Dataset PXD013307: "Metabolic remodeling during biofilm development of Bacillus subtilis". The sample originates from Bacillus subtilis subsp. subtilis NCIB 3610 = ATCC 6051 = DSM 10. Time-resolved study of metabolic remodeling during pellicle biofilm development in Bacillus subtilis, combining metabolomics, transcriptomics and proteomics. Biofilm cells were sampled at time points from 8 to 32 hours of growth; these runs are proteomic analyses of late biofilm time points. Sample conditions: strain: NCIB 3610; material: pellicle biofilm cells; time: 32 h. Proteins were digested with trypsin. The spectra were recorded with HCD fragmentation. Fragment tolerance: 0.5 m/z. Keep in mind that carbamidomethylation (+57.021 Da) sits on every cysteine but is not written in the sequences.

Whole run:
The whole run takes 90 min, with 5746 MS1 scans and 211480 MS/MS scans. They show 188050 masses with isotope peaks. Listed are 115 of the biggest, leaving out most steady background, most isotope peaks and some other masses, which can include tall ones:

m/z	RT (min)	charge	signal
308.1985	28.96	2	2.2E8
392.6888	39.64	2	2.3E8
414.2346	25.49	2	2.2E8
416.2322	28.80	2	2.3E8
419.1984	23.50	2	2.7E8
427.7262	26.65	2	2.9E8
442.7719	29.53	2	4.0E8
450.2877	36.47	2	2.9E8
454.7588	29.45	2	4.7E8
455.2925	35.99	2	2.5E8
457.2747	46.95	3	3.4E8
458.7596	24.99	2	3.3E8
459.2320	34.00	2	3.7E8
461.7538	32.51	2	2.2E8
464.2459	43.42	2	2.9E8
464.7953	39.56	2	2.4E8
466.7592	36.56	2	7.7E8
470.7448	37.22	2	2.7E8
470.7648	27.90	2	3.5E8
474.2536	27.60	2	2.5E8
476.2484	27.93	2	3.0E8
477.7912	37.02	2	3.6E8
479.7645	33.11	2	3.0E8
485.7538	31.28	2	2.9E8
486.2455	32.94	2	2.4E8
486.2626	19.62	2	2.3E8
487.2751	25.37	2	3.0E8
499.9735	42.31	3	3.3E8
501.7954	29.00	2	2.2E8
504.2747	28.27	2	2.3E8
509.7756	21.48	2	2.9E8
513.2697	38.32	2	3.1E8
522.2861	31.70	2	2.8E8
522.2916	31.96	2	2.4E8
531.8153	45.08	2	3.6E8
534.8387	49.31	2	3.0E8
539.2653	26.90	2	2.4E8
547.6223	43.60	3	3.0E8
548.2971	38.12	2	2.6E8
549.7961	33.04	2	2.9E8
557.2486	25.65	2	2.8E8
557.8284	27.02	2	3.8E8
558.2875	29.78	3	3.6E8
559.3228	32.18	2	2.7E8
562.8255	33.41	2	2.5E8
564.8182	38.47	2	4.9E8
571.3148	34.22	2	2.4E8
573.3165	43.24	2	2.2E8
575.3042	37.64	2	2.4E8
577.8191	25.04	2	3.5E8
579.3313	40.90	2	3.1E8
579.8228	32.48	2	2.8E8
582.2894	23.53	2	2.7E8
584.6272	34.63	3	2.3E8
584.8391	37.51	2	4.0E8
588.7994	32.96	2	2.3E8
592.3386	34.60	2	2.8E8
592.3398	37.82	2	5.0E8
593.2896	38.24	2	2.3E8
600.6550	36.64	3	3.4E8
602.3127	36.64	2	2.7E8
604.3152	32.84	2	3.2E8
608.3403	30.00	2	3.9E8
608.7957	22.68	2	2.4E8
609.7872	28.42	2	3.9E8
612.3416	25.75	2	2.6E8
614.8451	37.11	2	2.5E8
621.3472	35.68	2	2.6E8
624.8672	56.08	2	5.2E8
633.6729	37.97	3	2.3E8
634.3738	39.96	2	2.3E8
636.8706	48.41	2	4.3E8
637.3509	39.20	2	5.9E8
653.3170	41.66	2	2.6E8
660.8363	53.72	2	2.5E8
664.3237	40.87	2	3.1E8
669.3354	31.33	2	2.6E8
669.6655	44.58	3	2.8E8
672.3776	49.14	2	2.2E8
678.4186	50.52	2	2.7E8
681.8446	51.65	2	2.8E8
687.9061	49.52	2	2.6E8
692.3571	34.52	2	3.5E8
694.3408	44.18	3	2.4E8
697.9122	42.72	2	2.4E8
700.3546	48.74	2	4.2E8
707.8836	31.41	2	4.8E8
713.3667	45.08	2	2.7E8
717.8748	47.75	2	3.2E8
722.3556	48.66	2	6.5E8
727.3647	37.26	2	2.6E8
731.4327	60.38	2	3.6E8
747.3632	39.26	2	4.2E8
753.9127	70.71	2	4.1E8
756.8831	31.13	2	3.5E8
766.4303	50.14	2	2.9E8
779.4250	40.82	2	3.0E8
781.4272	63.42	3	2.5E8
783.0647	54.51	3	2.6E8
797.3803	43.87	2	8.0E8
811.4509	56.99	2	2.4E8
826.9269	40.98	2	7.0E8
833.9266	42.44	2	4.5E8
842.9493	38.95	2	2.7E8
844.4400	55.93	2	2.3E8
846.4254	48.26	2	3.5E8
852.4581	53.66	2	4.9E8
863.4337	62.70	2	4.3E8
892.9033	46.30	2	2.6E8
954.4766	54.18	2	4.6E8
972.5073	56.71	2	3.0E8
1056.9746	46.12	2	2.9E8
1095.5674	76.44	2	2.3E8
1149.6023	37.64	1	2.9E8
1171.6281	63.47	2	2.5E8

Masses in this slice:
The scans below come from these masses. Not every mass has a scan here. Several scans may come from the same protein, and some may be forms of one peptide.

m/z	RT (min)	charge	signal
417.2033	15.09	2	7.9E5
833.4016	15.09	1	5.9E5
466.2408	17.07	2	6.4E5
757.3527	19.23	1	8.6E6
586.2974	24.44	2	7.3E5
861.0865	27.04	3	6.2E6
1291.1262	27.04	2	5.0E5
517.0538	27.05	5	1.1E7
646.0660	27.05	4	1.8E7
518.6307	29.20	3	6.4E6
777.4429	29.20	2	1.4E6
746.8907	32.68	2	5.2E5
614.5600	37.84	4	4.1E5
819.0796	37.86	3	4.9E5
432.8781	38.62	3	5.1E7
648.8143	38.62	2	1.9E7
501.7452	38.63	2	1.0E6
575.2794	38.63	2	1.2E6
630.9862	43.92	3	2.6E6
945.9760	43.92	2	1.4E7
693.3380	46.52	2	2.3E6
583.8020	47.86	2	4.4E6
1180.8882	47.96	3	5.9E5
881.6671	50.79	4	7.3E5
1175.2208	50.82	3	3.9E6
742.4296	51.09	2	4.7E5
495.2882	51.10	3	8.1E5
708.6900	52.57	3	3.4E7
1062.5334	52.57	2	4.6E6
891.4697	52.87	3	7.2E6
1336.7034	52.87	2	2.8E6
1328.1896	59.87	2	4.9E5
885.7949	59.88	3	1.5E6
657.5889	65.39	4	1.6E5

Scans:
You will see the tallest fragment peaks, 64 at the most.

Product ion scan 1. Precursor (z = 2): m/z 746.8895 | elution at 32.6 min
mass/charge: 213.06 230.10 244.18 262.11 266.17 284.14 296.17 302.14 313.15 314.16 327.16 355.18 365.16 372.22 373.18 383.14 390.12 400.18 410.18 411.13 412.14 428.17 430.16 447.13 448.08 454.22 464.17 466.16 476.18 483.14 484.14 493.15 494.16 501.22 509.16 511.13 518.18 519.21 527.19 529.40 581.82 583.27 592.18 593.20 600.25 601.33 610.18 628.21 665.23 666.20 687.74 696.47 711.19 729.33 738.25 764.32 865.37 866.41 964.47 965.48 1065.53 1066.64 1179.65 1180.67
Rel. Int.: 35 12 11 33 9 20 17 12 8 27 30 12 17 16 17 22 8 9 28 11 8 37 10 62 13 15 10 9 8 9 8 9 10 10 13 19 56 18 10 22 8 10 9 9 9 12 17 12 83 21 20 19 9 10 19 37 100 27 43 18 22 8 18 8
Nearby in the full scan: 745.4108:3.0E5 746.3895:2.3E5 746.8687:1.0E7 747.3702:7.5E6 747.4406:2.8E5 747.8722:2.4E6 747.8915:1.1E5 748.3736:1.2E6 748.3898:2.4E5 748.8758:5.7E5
Possible sequences:
1) SRDVAISVFADANK [0.90]
Protein: Putative exported protein (Q57219)
Fragment annotation: 665.23 y6, 447.13 y4, 518.18 y5, 964.47 y9, 764.32 y7, 314.16 y3-18, 666.20 y6 13C, 511.13 b5-18, 519.21 y5 13C, 965.48 y9 13C, 448.08 y4 13C, 244.18 b2, 430.16 a4 or y4-17, 729.33 b7, 501.22 a5 or y5-17

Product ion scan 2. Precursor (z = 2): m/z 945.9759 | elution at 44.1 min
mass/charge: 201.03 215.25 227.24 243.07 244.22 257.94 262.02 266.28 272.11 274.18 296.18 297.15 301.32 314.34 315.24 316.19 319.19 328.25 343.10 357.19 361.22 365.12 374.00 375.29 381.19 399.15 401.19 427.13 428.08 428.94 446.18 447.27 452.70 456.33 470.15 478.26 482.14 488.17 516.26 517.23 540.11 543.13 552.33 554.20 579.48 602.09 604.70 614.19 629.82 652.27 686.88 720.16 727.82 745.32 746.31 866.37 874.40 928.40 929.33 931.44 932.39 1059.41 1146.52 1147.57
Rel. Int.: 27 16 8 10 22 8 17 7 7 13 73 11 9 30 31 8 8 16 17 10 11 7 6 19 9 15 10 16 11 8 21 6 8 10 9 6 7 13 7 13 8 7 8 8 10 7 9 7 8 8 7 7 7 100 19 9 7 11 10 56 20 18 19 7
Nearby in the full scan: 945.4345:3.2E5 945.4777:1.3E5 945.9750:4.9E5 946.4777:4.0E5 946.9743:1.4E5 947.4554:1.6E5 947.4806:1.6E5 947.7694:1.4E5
Possible sequences:
1) VTILCTGSQGEPMAALSR [0.99]
Protein: Ribonuclease J1 (rnjA, Q45493)
Fragment annotation: 745.32 y7 or b7, 296.18 b3-18, 931.44 y9, 201.03 b2, 446.18 y4, 932.39 y9 13C, 1146.52 y11 or b11, 375.29 y3, 1059.41 y10, 262.02 y2, 427.13 b4, 399.15 a4, 517.23 y5, 357.19 y3-18, 874.40 y8, 447.27 y4 13C

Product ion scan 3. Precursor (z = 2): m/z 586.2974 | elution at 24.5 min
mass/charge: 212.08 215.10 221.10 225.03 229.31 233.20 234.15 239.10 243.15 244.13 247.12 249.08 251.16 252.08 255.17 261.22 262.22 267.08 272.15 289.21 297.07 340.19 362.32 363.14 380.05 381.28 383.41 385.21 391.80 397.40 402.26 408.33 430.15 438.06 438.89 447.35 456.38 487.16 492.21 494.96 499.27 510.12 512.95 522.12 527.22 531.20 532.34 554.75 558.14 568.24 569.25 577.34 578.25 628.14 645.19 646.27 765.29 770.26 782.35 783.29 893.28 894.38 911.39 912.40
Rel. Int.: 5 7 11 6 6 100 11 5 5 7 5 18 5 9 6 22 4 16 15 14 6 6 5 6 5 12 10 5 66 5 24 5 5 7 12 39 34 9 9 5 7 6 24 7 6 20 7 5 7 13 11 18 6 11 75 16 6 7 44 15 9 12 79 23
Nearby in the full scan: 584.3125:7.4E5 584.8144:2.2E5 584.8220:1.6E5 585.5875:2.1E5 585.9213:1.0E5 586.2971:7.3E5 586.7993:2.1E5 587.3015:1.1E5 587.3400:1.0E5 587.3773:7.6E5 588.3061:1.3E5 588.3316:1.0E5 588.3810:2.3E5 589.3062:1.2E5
Possible sequences:
1) FIEHNEINR [0.99]
Protein: Ribonuclease J1 (rnjA, Q45493)
Fragment annotation: 233.20 a2, 911.39 y7, 645.19 y5, 391.80 y6^2+, 782.35 y6, 447.35 y7-18^2+, 456.38 y7^2+, 402.26 y3, 512.95 y8^2+, 912.40 y7 13C, 261.22 b2, 531.20 y4, 577.34 precursor-18^2+, 646.27 y5 13C, 783.29 y6 13C, 272.15 y2-17, 289.21 y2, 894.38 y7-17, 532.34 y4 13C, 770.26 b6, 765.29 y6-17, 527.22 b4, 243.15 b2-18, 362.32 a3, 385.21 y3-17

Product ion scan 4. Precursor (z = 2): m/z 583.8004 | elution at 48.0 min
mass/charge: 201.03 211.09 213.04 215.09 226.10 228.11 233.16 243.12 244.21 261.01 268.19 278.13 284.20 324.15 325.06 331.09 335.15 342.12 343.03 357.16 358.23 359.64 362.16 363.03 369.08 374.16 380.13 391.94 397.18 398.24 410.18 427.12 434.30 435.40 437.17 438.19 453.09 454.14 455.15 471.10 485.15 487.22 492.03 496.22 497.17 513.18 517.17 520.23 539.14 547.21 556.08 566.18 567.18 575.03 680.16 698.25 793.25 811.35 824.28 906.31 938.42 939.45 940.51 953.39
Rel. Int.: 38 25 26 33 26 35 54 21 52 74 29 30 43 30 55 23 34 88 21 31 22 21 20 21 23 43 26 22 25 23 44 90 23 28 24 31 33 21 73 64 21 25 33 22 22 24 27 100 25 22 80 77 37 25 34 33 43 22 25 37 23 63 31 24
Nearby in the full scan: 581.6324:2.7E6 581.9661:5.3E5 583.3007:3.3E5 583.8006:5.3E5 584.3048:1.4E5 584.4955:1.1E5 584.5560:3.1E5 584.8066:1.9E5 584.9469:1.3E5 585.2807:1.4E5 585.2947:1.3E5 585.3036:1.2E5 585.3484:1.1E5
Possible sequences:
1) MEILYWSPK [0.99]
Protein: Putative acetyltransferase YjbC (yjbC, O31601)
Fragment annotation: 261.01 b2, 233.16 a2, 244.21 y2, 793.25 y6, 374.16 b3, 906.31 y7, 680.16 y5, 517.17 y4, 226.10 y2-18, 487.22 b4, 397.18 y6^2+, 575.03 precursor-18^2+, 331.09 y3, 243.12 b2-18

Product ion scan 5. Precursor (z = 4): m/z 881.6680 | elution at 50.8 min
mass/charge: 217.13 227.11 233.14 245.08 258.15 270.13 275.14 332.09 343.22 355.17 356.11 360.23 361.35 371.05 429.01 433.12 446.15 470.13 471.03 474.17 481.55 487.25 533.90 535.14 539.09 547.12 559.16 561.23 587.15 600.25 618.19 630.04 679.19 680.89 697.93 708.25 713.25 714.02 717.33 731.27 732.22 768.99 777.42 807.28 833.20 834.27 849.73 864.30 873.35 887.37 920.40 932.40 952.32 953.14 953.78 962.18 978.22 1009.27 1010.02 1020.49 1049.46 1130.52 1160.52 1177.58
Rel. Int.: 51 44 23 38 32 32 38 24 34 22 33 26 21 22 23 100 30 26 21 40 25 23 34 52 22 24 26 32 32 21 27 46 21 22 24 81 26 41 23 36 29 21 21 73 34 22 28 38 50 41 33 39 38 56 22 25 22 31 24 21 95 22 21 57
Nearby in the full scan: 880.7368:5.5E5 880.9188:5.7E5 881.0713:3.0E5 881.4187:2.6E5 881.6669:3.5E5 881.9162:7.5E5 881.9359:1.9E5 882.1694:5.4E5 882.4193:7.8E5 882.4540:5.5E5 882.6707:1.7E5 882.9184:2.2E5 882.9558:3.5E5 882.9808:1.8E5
Possible sequences:
1) LATDCGIPEENCFIMDNGEVLALKGDEASVAGK [0.90]
Protein: Ribonuclease J1 (rnjA, Q45493)
Fragment annotation: 630.04 y13^2+, 887.37 y18^2+, 275.14 y3, 952.32 y19^2+, 731.27 b7, 833.20 y9, 356.11 y4-18, 258.15 a3, 561.23 b5, 1009.27 y20^2+, 618.19 b6, 713.25 b7-18, 680.89 b12^2+, 834.27 y9 13C, 600.25 b6-18

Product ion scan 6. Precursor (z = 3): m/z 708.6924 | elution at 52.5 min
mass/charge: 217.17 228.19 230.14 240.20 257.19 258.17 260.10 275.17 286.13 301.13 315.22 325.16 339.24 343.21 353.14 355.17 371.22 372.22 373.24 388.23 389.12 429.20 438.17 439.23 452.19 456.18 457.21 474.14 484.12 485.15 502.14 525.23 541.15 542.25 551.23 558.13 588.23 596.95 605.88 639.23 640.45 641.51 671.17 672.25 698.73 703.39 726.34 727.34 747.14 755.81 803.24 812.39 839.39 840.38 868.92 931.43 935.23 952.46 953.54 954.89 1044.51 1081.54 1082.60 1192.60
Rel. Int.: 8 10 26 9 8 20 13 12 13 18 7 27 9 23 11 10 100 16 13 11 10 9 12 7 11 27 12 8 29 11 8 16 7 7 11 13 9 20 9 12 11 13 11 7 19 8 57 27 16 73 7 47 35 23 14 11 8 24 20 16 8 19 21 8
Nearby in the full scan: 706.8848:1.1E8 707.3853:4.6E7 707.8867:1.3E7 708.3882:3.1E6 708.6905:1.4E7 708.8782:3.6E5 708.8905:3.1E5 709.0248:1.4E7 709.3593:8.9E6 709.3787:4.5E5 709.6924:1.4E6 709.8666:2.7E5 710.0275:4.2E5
Possible sequences:
1) ESGDLINDAQELISNHLQK [0.99]
Protein: Ribonuclease J1 (rnjA, Q45493)
Fragment annotation: 755.81 y13^2+, 726.34 y6, 812.39 y14^2+, 839.39 y7, 484.12 b5-18, 727.34 y6 13C, 952.46 y8, 840.38 y7 13C, 1081.54 y9, 525.23 y4, 954.89 y17^2+, 868.92 b16^2+ or y15^2+, 275.17 y2, 639.23 y5, 485.15 b5-18 13C, 388.23 y3, 1192.60 y10-17, 502.14 b5, 474.14 a5, 541.15 y9^2+

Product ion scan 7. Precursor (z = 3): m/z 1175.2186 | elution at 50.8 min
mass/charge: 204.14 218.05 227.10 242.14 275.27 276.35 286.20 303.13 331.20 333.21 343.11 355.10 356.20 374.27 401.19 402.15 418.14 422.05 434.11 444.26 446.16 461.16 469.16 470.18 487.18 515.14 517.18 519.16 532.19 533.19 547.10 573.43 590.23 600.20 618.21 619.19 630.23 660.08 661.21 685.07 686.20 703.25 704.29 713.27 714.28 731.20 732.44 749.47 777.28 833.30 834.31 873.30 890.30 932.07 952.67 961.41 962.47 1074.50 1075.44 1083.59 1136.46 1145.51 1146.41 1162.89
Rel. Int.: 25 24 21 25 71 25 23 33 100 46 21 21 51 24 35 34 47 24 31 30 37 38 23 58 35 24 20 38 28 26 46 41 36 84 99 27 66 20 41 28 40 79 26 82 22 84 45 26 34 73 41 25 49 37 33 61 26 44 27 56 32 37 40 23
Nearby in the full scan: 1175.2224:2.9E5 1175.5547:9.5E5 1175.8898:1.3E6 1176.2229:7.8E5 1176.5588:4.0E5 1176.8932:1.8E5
Same neutral mass as scan 5, in a different charge state and at about the same time. The peaks in common include scan 5's b6, b7, y9 and y19^2+.
Possible sequences:
1) LATDCGIPEENCFIMDNGEVLALKGDEASVAGK [0.99]
Protein: Ribonuclease J1 (rnjA, Q45493)
Fragment annotation: 618.21 b6, 600.20 b6-18, 731.20 b7, 713.27 b7-18, 833.30 y9, 961.41 y10, 1074.50 y11, 834.31 y9 13C, 661.21 y7, 461.16 y5, 1145.51 y12, 401.19 b4, 952.67 y19^2+, 444.26 y5-17, 532.19 y6, 1075.44 y11 13C, 619.19 b6 13C, 962.47 y10 13C, 204.14 y2, 515.14 y6-17 or y16^3+, 374.27 y4, 286.20 b3, 1162.89 y22^2+, 714.28 b7-18 13C

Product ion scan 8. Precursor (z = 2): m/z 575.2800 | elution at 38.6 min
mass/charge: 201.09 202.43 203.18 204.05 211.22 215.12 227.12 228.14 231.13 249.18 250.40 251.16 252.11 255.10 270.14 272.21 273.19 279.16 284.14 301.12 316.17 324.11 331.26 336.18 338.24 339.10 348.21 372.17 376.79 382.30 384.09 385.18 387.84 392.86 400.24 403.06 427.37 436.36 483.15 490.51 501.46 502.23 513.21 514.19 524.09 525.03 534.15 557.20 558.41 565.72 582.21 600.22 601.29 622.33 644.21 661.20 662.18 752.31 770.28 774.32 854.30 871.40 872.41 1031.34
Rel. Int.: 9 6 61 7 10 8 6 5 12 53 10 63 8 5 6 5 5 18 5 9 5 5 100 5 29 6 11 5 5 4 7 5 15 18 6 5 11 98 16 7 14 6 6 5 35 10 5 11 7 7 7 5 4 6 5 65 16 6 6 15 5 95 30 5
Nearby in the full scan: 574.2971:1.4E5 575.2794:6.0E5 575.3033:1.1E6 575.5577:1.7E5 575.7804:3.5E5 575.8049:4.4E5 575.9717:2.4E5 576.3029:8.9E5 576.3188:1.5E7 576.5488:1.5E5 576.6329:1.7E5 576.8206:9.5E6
Possible sequences:
1) FMPIHGEYR [0.99]
Protein: Ribonuclease J1 (rnjA, Q45493)
Fragment annotation: 331.26 y5^2+, 436.36 y7^2+, 871.40 y7, 661.20 y5, 251.16 a2, 524.09 y4, 872.41 y7 13C, 338.24 y2, 279.16 b2, 662.18 y5 13C, 774.32 y6, 387.84 y6^2+, 427.37 y7-18^2+, 348.21 a3, 525.03 y4 13C, 854.30 y7-17, 644.21 y5-17

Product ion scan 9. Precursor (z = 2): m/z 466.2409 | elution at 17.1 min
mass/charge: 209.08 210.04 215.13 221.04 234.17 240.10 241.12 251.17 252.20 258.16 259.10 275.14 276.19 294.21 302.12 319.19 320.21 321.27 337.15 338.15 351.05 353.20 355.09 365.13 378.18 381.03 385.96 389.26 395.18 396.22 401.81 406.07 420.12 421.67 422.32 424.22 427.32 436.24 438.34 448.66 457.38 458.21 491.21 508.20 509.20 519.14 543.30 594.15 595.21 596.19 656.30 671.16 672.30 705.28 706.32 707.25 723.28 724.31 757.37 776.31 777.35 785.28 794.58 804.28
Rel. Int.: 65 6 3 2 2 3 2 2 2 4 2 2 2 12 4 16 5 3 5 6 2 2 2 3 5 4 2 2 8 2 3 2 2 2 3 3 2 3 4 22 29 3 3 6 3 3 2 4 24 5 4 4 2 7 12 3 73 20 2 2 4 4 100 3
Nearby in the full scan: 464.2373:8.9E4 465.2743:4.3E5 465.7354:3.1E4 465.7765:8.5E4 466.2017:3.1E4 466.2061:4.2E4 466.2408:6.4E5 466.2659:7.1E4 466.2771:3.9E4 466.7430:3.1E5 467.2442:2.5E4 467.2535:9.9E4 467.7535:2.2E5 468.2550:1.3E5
Possible sequences:
1) HAQSIGYR [0.99]
Protein: Putative acetyltransferase YjbC (yjbC, O31601)
Fragment annotation: 794.58 y7, 723.28 y6, 209.08 b2, 457.38 precursor-18^2+, 595.21 y5, 724.31 y6 13C, 319.19 b3-18, 706.32 y6-17, 395.18 y3, 338.15 y2, 508.20 y4, 378.18 y3-17, 337.15 b3, 596.19 y5 13C, 777.35 y7-17, 491.21 y4-17, 707.25 y6-17 13C, 424.22 b4, 406.07 b4-18, 757.37 b7

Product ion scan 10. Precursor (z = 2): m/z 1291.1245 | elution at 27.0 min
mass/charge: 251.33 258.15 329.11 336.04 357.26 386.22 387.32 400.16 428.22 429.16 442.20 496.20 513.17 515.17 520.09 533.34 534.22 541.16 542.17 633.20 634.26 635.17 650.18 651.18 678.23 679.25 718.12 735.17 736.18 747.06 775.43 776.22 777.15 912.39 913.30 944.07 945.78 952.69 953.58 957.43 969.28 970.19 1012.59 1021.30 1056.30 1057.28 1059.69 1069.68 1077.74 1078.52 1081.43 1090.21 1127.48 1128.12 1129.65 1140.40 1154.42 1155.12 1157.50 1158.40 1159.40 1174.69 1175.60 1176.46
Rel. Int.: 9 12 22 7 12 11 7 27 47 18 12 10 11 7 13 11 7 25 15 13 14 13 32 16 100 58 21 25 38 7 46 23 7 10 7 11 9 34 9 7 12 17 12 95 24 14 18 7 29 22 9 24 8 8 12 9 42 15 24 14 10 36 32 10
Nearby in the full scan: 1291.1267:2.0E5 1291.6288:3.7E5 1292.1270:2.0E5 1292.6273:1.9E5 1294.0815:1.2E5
Possible sequences:
1) AGAEVIHGPLNDIHTSGHGGQEEQK [0.99]
Protein: Ribonuclease J1 (rnjA, Q45493)
Fragment annotation: 678.23 b7, 1021.30 y19^2+, 679.25 b7 13C, 428.22 b5, 775.43 y7, 1174.69 b12, 952.69 y18^2+, 1175.60 b12 13C, 1077.74 y20^2+, 400.16 a5, 735.17 b8, 541.16 b6, 1157.50 y11, 1056.30 y10, 329.11 b4, 718.12 y6, 429.16 b5 13C, 1059.69 b11, 1057.28 y10 13C, 1158.40 y11 13C, 969.28 y9, 258.15 y2-17, 513.17 a6, 533.34 y4, 386.22 y3-18, 912.39 y8, 1140.40 y11-17, 913.30 y8 13C, 515.17 y4-18

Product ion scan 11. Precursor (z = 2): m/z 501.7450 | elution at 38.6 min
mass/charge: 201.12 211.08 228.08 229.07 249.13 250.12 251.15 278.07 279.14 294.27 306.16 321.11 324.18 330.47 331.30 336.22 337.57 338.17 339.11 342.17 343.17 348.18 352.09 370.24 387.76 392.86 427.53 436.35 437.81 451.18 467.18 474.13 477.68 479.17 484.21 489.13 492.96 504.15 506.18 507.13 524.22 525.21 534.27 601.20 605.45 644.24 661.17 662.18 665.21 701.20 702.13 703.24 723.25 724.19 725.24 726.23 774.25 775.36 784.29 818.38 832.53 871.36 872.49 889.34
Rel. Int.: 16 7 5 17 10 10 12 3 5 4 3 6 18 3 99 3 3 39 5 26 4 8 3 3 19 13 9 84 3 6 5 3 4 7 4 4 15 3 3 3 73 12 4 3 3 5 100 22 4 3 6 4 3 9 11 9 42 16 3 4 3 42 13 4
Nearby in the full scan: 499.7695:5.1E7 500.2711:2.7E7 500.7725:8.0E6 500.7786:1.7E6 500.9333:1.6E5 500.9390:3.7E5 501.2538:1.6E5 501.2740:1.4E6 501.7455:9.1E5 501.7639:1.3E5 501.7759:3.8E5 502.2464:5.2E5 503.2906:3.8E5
Compared with scan 8, the neutral mass is about 147.07 Da lighter. The two peak together, so the shorter may have broken off the longer in the ion source. Recurring here: scan 8's y2, y4, y5, y5^2+, y6, y6^2+, y7 and y7^2+.
Possible sequences:
1) MPIHGEYR [0.99]
Protein: Ribonuclease J1 (rnjA, Q45493)
Fragment annotation: 661.17 y5, 331.30 y5^2+, 436.35 y7^2+, 524.22 y4, 871.36 y7, 774.25 y6, 338.17 y2, 342.17 b3, 662.18 y5 13C, 387.76 y6^2+, 324.18 b3-18, 229.07 b2, 775.36 y6 13C, 201.12 a2, 492.96 precursor-18^2+, 872.49 y7 13C, 525.21 y4 13C, 479.17 b4, 211.08 b2-18, 451.18 a4, 321.11 y2-17, 467.18 y3, 644.24 y5-17, 665.21 b6, 506.18 y4-18

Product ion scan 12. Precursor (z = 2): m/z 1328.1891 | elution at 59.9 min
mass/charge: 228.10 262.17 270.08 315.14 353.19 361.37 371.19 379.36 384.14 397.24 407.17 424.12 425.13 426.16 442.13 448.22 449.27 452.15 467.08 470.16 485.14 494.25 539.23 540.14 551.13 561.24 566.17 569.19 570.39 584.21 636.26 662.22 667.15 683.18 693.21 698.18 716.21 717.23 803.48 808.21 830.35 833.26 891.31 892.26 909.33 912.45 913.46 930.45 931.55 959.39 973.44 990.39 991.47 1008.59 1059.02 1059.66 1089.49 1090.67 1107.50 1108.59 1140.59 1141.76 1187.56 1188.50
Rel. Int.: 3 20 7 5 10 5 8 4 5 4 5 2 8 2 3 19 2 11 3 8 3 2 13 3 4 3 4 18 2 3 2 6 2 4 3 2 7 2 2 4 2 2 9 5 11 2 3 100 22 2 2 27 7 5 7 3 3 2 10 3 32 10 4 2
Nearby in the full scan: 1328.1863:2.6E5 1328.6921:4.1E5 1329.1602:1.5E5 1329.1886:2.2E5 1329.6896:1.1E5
Possible sequences:
1) (-17.03)-QISINPGDTVVFSSSPIPGNTISVSR [0.99]
Protein: Ribonuclease J1 (rnjA, Q45493)
Fragment annotation: 930.45 y9, 1140.59 y11, 990.39 b10-18, 931.55 y9 13C, 262.17 y2, 448.22 y4, 539.23 b5, 909.33 b9, 1107.50 b11, 1141.76 y11 13C, 891.31 b9-18, 425.13 b4, 1059.02 y21^2+, 662.22 y6, 407.17 b4-18, 1008.59 b10, 808.21 b8, 397.24 a4, 1108.59 b11 13C, 540.14 b5 13C, 913.46 y9-17, 693.21 b7, 1089.49 b11-18, 561.24 y5, 426.16 b4 13C, 1090.67 b11-18 13C, 912.45 y9-18, 449.27 y4 13C, 636.26 b6

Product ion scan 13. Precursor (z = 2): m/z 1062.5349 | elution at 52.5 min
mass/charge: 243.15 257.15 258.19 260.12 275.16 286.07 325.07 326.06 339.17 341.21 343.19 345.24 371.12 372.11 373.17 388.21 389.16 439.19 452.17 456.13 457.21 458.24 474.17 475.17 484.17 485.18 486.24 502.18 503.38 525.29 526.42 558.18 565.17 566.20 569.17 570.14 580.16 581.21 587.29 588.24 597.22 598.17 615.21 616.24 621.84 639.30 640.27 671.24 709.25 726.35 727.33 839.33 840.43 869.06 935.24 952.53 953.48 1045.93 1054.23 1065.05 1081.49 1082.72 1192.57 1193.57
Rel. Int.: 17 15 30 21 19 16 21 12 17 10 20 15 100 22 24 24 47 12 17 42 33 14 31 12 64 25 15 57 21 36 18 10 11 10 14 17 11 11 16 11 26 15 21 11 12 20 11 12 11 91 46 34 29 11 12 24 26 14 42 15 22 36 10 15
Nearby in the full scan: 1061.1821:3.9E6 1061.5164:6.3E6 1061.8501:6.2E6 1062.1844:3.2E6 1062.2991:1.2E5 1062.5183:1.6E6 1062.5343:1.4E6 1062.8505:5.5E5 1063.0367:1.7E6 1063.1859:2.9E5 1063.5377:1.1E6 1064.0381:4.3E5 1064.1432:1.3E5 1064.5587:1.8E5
Same neutral mass as scan 6, in a different charge state and at about the same time. Recurring here: that scan's y2, y3, y4, y5, y6, y7, y8 and y9.
Possible sequences:
1) ESGDLINDAQELISNHLQK [0.99]
Protein: Ribonuclease J1 (rnjA, Q45493)
Fragment annotation: 371.12 b4-18, 726.35 y6, 484.17 b5-18, 502.18 b5, 389.16 b4, 727.33 y6 13C, 525.29 y4, 839.33 y7, 474.17 a5, 597.22 b6-18, 485.18 b5-18 13C, 388.21 y3, 952.53 y8, 372.11 b4-18 13C, 1081.49 y9, 615.21 b6, 639.30 y5, 275.16 y2, 587.29 a6, 257.15 y2-18, 616.24 b6 13C, 1192.57 y10-17

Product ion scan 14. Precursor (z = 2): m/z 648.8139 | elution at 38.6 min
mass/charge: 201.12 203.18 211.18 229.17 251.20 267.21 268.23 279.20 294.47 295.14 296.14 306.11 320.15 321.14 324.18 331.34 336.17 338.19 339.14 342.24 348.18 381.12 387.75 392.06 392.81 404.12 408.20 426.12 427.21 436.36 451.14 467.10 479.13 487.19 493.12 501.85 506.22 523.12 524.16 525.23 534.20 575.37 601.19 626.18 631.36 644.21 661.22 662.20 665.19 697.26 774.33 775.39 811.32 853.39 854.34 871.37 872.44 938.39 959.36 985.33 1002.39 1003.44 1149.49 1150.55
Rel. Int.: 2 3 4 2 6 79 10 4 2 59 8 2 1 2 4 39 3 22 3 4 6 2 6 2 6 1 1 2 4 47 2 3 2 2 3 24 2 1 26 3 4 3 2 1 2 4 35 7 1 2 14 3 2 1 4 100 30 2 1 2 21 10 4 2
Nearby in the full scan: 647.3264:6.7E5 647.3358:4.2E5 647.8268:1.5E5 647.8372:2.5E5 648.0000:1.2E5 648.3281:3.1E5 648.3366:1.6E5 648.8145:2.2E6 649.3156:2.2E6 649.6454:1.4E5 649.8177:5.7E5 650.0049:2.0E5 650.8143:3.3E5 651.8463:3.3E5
Compared with scan 8, the neutral mass is about 147.07 Da heavier. The two peak together, so the shorter may have broken off the longer in the ion source. Shared peaks include that scan's y2, y4, y5, y5^2+, y6, y6^2+, y7 and y7^2+. Moved by the same mass: scan 8's b2 to 426.12 (b3 here).
Possible sequences:
1) FFMPIHGEYR [0.99]
Protein: Ribonuclease J1 (rnjA, Q45493)
Fragment annotation: 871.37 y7, 267.21 a2, 295.14 b2, 436.36 y7^2+, 331.34 y5^2+, 661.22 y5, 872.44 y7 13C, 524.16 y4, 501.85 y8^2+, 338.19 y2, 1002.39 y8, 774.33 y6, 1003.44 y8 13C, 662.20 y5 13C, 387.75 y6^2+, 854.34 y7-17, 644.21 y5-17, 427.21 y7-18^2+, 1149.49 y9, 525.23 y4 13C, 775.39 y6 13C, 575.37 y9^2+, 467.10 y3, 321.14 y2-17, 426.12 b3, 1150.55 y9 13C, 959.36 b8

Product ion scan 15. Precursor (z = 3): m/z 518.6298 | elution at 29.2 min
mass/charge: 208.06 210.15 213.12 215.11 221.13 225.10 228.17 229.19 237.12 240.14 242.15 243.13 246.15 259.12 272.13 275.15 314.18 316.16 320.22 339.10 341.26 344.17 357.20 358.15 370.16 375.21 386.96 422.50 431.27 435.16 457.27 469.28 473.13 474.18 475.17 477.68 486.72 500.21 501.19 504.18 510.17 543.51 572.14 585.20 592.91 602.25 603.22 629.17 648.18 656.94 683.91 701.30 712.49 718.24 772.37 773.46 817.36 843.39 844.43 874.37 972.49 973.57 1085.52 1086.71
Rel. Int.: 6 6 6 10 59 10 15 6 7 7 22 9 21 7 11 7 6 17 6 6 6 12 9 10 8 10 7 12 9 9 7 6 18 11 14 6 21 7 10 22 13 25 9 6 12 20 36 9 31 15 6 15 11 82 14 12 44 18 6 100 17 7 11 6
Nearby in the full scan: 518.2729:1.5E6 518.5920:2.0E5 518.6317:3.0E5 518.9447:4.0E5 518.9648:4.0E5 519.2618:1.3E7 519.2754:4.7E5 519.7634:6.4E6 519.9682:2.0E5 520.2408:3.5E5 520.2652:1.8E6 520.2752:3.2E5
Possible sequences:
1) LQQVIEAAVQNGRK [0.99]
Protein: Ribonuclease J1 (rnjA, Q45493)
Fragment annotation: 543.51 y10^2+, 242.15 b2, 486.72 y9^2+, 602.25 y5, 843.39 y8, 972.49 y9, 701.30 y6, 656.94 y12^2+, 772.37 y7, 592.91 y11^2+, 422.50 y8^2+, 1085.52 y10, 474.18 y4, 225.10 b2-17, 370.16 b3, 973.57 y9 13C, 457.27 y4-17, 477.68 y9-18^2+, 585.20 y5-17, 844.43 y8 13C, 469.28 b4, 1086.71 y10 13C

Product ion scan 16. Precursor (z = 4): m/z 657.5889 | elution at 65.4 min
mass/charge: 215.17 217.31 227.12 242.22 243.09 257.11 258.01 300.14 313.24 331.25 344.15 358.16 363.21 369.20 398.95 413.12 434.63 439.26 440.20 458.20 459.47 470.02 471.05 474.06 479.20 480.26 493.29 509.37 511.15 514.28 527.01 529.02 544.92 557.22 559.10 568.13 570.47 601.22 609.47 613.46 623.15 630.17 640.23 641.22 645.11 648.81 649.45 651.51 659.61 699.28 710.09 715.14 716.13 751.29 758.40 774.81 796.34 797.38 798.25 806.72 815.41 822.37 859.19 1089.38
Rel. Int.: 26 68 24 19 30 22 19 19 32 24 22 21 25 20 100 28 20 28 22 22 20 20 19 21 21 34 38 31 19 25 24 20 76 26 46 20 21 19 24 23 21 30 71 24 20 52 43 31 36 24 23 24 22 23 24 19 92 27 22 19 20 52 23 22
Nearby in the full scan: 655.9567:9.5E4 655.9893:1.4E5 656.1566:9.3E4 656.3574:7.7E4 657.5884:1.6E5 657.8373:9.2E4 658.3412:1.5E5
Possible sequences:
1) TTQWSEIKNEITDTLAPFLYEK [0.90]
Protein: Ribonuclease J1 (rnjA, Q45493)
Fragment annotation: 398.95 y6^2+, 796.34 y6, 544.92 b9^2+, 649.45 y11^2+, 313.24 b3-18, 439.26 y3, 797.38 y6 13C, 609.47 b10^2+, 699.28 y5, 331.25 b3

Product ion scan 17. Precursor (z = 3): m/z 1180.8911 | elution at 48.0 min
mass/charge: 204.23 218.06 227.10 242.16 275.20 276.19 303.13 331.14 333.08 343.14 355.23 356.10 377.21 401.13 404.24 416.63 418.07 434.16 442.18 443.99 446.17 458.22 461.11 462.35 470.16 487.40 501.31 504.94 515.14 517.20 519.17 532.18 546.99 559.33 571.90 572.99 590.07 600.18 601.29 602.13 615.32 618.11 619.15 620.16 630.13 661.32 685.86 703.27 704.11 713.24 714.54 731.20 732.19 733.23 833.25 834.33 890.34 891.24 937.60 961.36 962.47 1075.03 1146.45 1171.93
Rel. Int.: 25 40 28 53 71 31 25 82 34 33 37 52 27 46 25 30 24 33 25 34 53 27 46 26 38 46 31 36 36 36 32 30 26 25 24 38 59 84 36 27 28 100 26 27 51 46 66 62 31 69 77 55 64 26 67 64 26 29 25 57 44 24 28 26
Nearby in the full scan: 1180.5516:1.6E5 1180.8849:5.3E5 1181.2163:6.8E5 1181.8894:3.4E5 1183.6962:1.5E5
Possible sequences:
1) LATDCGIPEENCFIM(+15.99)DNGEVLALKGDEASVAGK selected as M+1 [0.80]
2) LATDCGIPEENCFIM(+15.99)DN(+0.98)GEVLALKGDEASVAGK [0.10]
A deamidated peptide is hard to tell from a heavier isotope of the unmodified one.
Protein: Ribonuclease J1 (rnjA, Q45493)
Fragment annotation (first sequence): 618.11 b6, 275.20 y3, 713.24 b7-18, 833.25 y9, 961.36 y10, 731.20 b7, 356.10 y4-18, 401.13 b4, 461.11 y5, 661.32 y7, 962.47 y10 13C, 532.18 y6, 619.15 b6 13C

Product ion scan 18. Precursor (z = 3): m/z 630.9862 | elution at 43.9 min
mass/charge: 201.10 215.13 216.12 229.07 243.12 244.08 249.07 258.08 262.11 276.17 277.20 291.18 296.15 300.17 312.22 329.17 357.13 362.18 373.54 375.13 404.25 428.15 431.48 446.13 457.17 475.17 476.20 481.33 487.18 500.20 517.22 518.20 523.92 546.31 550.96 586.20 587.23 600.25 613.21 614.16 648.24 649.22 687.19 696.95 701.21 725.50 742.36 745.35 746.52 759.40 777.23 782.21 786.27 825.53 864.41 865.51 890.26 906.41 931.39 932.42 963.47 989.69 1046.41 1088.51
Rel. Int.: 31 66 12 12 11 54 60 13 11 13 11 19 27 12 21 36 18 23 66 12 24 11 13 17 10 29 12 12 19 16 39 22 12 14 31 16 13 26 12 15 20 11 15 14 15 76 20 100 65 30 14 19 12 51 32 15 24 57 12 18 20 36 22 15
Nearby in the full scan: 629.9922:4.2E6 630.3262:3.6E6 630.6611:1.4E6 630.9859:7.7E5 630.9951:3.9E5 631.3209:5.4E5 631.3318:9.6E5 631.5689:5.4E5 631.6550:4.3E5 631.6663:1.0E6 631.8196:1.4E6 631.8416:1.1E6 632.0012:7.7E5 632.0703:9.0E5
The same neutral mass as scan 2, in a different charge state and at about the same time. Shared peaks include scan 2's b2, y2, y3, y4, y5 and y9.
Possible sequences:
1) VTILCTGSQGEPMAALSR [0.99]
Protein: Ribonuclease J1 (rnjA, Q45493)
Fragment annotation: 745.35 y7 or b7, 517.22 y5, 201.10 b2, 296.15 b3-18, 648.24 y6, 357.13 y3-18, 446.13 y4, 500.20 y5-17 or b10-18^2+, 375.13 y3, 931.39 y9, 649.22 y6 13C, 428.15 y4-18, 262.11 y2

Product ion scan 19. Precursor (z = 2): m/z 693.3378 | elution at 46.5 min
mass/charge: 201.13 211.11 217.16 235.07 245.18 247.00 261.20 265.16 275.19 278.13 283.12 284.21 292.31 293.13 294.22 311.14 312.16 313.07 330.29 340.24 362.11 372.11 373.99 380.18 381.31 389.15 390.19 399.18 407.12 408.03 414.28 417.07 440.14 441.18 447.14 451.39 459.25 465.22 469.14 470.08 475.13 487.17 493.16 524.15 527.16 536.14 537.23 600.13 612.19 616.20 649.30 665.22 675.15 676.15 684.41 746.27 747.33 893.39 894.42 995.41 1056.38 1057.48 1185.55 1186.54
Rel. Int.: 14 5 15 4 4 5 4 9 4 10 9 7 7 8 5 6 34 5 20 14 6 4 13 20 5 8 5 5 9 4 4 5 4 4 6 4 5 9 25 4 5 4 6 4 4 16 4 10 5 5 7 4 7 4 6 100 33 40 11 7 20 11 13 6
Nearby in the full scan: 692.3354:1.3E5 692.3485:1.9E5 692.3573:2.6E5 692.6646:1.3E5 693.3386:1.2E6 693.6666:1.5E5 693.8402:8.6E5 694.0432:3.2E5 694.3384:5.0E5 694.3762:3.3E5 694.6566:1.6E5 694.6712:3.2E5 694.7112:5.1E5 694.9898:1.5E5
Possible sequences:
1) LSEYFPIEEMK [0.99]
Protein: Putative acetyltransferase YjbC (yjbC, O31601)
Fragment annotation: 746.27 y6, 893.39 y7, 312.16 b3-18, 747.33 y6 13C, 1056.38 y8, 330.29 b3, 536.14 y4, 201.13 b2, 373.99 y6^2+, 1185.55 y9, 1057.48 y8 13C, 894.42 y7 13C, 278.13 y2, 407.12 y3, 465.22 a4, 389.15 y3-18, 649.30 y5, 447.14 y7^2+, 1186.54 y9 13C, 684.41 precursor-18^2+, 493.16 b4, 475.13 b4-18, 261.20 y2-17, 537.23 y4 13C

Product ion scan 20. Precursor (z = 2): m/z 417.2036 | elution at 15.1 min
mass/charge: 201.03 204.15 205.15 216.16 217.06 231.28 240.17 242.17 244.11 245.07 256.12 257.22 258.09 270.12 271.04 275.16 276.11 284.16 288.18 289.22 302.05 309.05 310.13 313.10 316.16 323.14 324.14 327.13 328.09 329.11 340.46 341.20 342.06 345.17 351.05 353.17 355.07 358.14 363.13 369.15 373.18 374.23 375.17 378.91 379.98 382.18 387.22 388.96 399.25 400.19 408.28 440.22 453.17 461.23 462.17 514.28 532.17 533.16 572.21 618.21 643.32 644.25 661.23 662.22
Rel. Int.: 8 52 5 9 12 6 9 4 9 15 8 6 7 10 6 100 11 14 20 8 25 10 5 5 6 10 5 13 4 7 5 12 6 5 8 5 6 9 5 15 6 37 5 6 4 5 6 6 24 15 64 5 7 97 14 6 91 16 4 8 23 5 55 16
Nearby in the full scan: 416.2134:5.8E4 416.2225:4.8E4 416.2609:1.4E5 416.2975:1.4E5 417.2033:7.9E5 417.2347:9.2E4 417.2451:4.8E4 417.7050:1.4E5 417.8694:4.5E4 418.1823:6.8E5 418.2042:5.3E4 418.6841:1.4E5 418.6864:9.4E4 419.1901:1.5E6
Compared with scan 7, the neutral mass is about 2690.24 Da lighter. Shared peaks include that scan's y2, y4, y5, y6 and y7.
Possible sequences:
1) GDEASVAGK [0.99]
Protein: Ribonuclease J1 (rnjA, Q45493)
Fragment annotation: 275.16 y3, 461.23 y5, 532.17 y6, 408.28 precursor-18^2+, 661.23 y7, 204.15 y2, 374.23 y4, 302.05 b3, 643.32 y7-18, 533.16 y6 13C, 662.22 y7 13C, 462.17 y5 13C, 373.18 b4, 514.28 y6-18, 355.07 b4-18, 375.17 y4 13C

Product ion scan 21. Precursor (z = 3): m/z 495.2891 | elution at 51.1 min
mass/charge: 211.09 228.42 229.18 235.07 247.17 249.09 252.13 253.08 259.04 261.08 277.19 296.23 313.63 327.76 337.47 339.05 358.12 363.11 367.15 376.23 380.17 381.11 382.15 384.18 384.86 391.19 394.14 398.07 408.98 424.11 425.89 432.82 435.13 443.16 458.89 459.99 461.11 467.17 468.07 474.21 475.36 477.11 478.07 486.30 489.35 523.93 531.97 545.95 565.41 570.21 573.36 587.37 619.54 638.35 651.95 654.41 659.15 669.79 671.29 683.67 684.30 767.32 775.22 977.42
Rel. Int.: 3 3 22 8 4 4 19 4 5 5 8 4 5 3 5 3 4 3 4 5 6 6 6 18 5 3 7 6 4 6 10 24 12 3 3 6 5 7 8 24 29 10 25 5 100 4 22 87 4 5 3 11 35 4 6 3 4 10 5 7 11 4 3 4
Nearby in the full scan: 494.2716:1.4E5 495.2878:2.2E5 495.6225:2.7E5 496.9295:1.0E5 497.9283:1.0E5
Possible sequences:
1) RRPMILPIIM(+15.99)EV [0.99]
Protein: Ribonuclease J1 (rnjA, Q45493)
Fragment annotation: 545.95 b9^2+, 619.54 b10^2+, 432.82 b7^2+, 229.18 y2-18, 384.18 b6^2+, 684.30 b11^2+, 394.14 y3, 247.17 y2, 296.23 b2-17, 654.41 b5

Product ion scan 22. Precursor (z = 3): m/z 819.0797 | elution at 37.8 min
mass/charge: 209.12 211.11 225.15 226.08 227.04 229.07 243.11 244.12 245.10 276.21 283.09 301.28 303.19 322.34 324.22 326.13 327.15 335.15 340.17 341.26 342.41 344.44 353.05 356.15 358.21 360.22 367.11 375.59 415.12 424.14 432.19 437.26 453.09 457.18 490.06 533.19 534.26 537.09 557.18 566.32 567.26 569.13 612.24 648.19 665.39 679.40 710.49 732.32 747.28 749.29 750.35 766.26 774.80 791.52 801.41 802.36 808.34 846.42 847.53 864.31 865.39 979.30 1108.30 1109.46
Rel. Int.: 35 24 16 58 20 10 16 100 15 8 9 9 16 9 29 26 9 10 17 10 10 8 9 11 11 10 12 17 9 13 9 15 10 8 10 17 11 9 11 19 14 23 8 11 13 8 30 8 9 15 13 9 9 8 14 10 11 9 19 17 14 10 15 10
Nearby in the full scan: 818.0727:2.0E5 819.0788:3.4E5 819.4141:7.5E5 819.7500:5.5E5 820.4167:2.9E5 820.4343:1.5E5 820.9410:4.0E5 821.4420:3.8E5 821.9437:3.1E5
Possible sequences:
1) NKPILLEVEPVDEDDTDTEKR [0.99]
Protein: Putative acetyltransferase YjbC (yjbC, O31601)
Fragment annotation: 226.08 b2-17, 710.49 y12^2+, 566.32 b5, 864.31 y7, 533.19 y4, 340.17 b3, 243.11 b2, 303.19 y2, 749.29 y6, 1108.30 y9, 648.19 y5, 808.34 b7, 1109.46 y9 13C, 979.30 y8, 432.19 y3, 415.12 y3-17, 774.80 y13^2+, 679.40 b6, 612.24 y10^2+

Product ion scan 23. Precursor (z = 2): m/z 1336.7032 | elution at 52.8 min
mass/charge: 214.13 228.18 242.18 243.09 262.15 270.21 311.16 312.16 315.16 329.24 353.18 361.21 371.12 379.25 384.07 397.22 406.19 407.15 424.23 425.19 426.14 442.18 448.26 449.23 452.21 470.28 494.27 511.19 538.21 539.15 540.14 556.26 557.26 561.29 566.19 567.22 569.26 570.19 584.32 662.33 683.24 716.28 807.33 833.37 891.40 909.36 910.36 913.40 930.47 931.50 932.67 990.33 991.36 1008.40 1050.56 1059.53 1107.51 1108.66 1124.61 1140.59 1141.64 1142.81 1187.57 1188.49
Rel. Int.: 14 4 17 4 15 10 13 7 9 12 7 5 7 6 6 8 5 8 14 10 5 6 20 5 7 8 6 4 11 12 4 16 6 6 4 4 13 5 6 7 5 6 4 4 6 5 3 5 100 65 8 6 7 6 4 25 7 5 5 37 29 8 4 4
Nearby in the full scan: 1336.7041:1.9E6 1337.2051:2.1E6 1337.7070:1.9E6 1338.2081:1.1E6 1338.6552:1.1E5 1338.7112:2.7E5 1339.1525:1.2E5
Against scan 12, this peptide measures about 17.03 Da heavier. Recurring here: scan 12's y2, y4, y5, y6, y9 and y11. Moved by the same mass: that scan's b4 to 442.18, b5 to 556.26, b11 to 1124.61.
Possible sequences:
1) QISINPGDTVVFSSSPIPGNTISVSR [0.99]
Protein: Ribonuclease J1 (rnjA, Q45493)
Fragment annotation: 930.47 y9, 931.50 y9 13C, 1140.59 y11, 1141.64 y11 13C, 1059.53 y21^2+, 448.26 y4, 242.18 b2, 556.26 b5, 262.15 y2, 424.23 b4-18, 214.13 a2, 311.16 b3-18, 329.24 b3, 539.15 b5-17, 538.21 b5-18, 1107.51 b11-17, 662.33 y6, 442.18 b4, 561.29 y5, 1008.40 b10-17, 557.26 b5 13C, 909.36 b9-17, 361.21 y3, 449.23 y4 13C, 1108.66 b11-17 13C, 913.40 y9-17, 1124.61 b11, 540.14 b5-17 13C, 833.37 y8, 807.33 b8-18, 910.36 b9-17 13C

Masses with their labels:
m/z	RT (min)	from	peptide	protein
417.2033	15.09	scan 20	GDEASVAGK	rnjA
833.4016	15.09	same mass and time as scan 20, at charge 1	GDEASVAGK	rnjA
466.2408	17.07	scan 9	HAQSIGYR	yjbC
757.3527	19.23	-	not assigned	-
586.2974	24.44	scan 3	FIEHNEINR	rnjA
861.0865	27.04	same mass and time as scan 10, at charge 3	AGAEVIHGPLNDIHTSGHGGQEEQK	rnjA
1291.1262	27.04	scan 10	AGAEVIHGPLNDIHTSGHGGQEEQK	rnjA
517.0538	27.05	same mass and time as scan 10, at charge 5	AGAEVIHGPLNDIHTSGHGGQEEQK	rnjA
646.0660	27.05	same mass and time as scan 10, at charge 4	AGAEVIHGPLNDIHTSGHGGQEEQK	rnjA
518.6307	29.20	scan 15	LQQVIEAAVQNGRK	rnjA
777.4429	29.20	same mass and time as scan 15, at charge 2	LQQVIEAAVQNGRK	rnjA
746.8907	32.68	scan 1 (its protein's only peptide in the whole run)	SRDVAISVFADANK	Putative exported protein (Q57219) (rests on one peptide)
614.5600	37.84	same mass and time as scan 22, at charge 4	NKPILLEVEPVDEDDTDTEKR	yjbC
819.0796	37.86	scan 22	NKPILLEVEPVDEDDTDTEKR	yjbC
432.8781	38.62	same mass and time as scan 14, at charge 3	FFMPIHGEYR	rnjA
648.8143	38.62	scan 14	FFMPIHGEYR	rnjA
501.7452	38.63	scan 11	MPIHGEYR	rnjA
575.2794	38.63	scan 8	FMPIHGEYR	rnjA
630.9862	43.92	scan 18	VTILCTGSQGEPMAALSR	rnjA
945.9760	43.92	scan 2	VTILCTGSQGEPMAALSR	rnjA
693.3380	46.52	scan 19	LSEYFPIEEMK	yjbC
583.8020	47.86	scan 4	MEILYWSPK	yjbC
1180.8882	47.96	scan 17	LATDCGIPEENCFIM(+15.99)DNGEVLALKGDEASVAGK selected as M+1 (uncertain)	rnjA
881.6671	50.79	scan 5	LATDCGIPEENCFIMDNGEVLALKGDEASVAGK	rnjA
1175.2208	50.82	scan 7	LATDCGIPEENCFIMDNGEVLALKGDEASVAGK	rnjA
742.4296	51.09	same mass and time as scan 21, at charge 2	RRPMILPIIM(+15.99)EV	rnjA
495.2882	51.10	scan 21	RRPMILPIIM(+15.99)EV	rnjA
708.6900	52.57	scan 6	ESGDLINDAQELISNHLQK	rnjA
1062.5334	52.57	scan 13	ESGDLINDAQELISNHLQK	rnjA
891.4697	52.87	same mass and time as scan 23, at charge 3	QISINPGDTVVFSSSPIPGNTISVSR	rnjA
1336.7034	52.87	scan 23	QISINPGDTVVFSSSPIPGNTISVSR	rnjA
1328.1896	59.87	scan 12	(-17.03)-QISINPGDTVVFSSSPIPGNTISVSR	rnjA
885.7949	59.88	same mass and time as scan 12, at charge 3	(-17.03)-QISINPGDTVVFSSSPIPGNTISVSR	rnjA
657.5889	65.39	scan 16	TTQWSEIKNEITDTLAPFLYEK	rnjA

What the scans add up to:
- Scans 2, 3, 5, 6, 7, 8, 10, 11, 12, 13, 14, 15, 16, 17, 18, 20, 21 and 23: 13 peptides of Ribonuclease J1 (rnjA, Q45493). These scans cover residues 238-251, 279-287, 293-310, 318-343, 351-375, 385-394, 402-434, 496-514, 520-541 and 544-555 of its 555 residues.
- Scans 4, 9, 19 and 22: 4 peptides of Putative acetyltransferase YjbC (yjbC, O31601). These scans cover residues 7-17, 80-100, 111-118 and 130-138 of its 192 residues.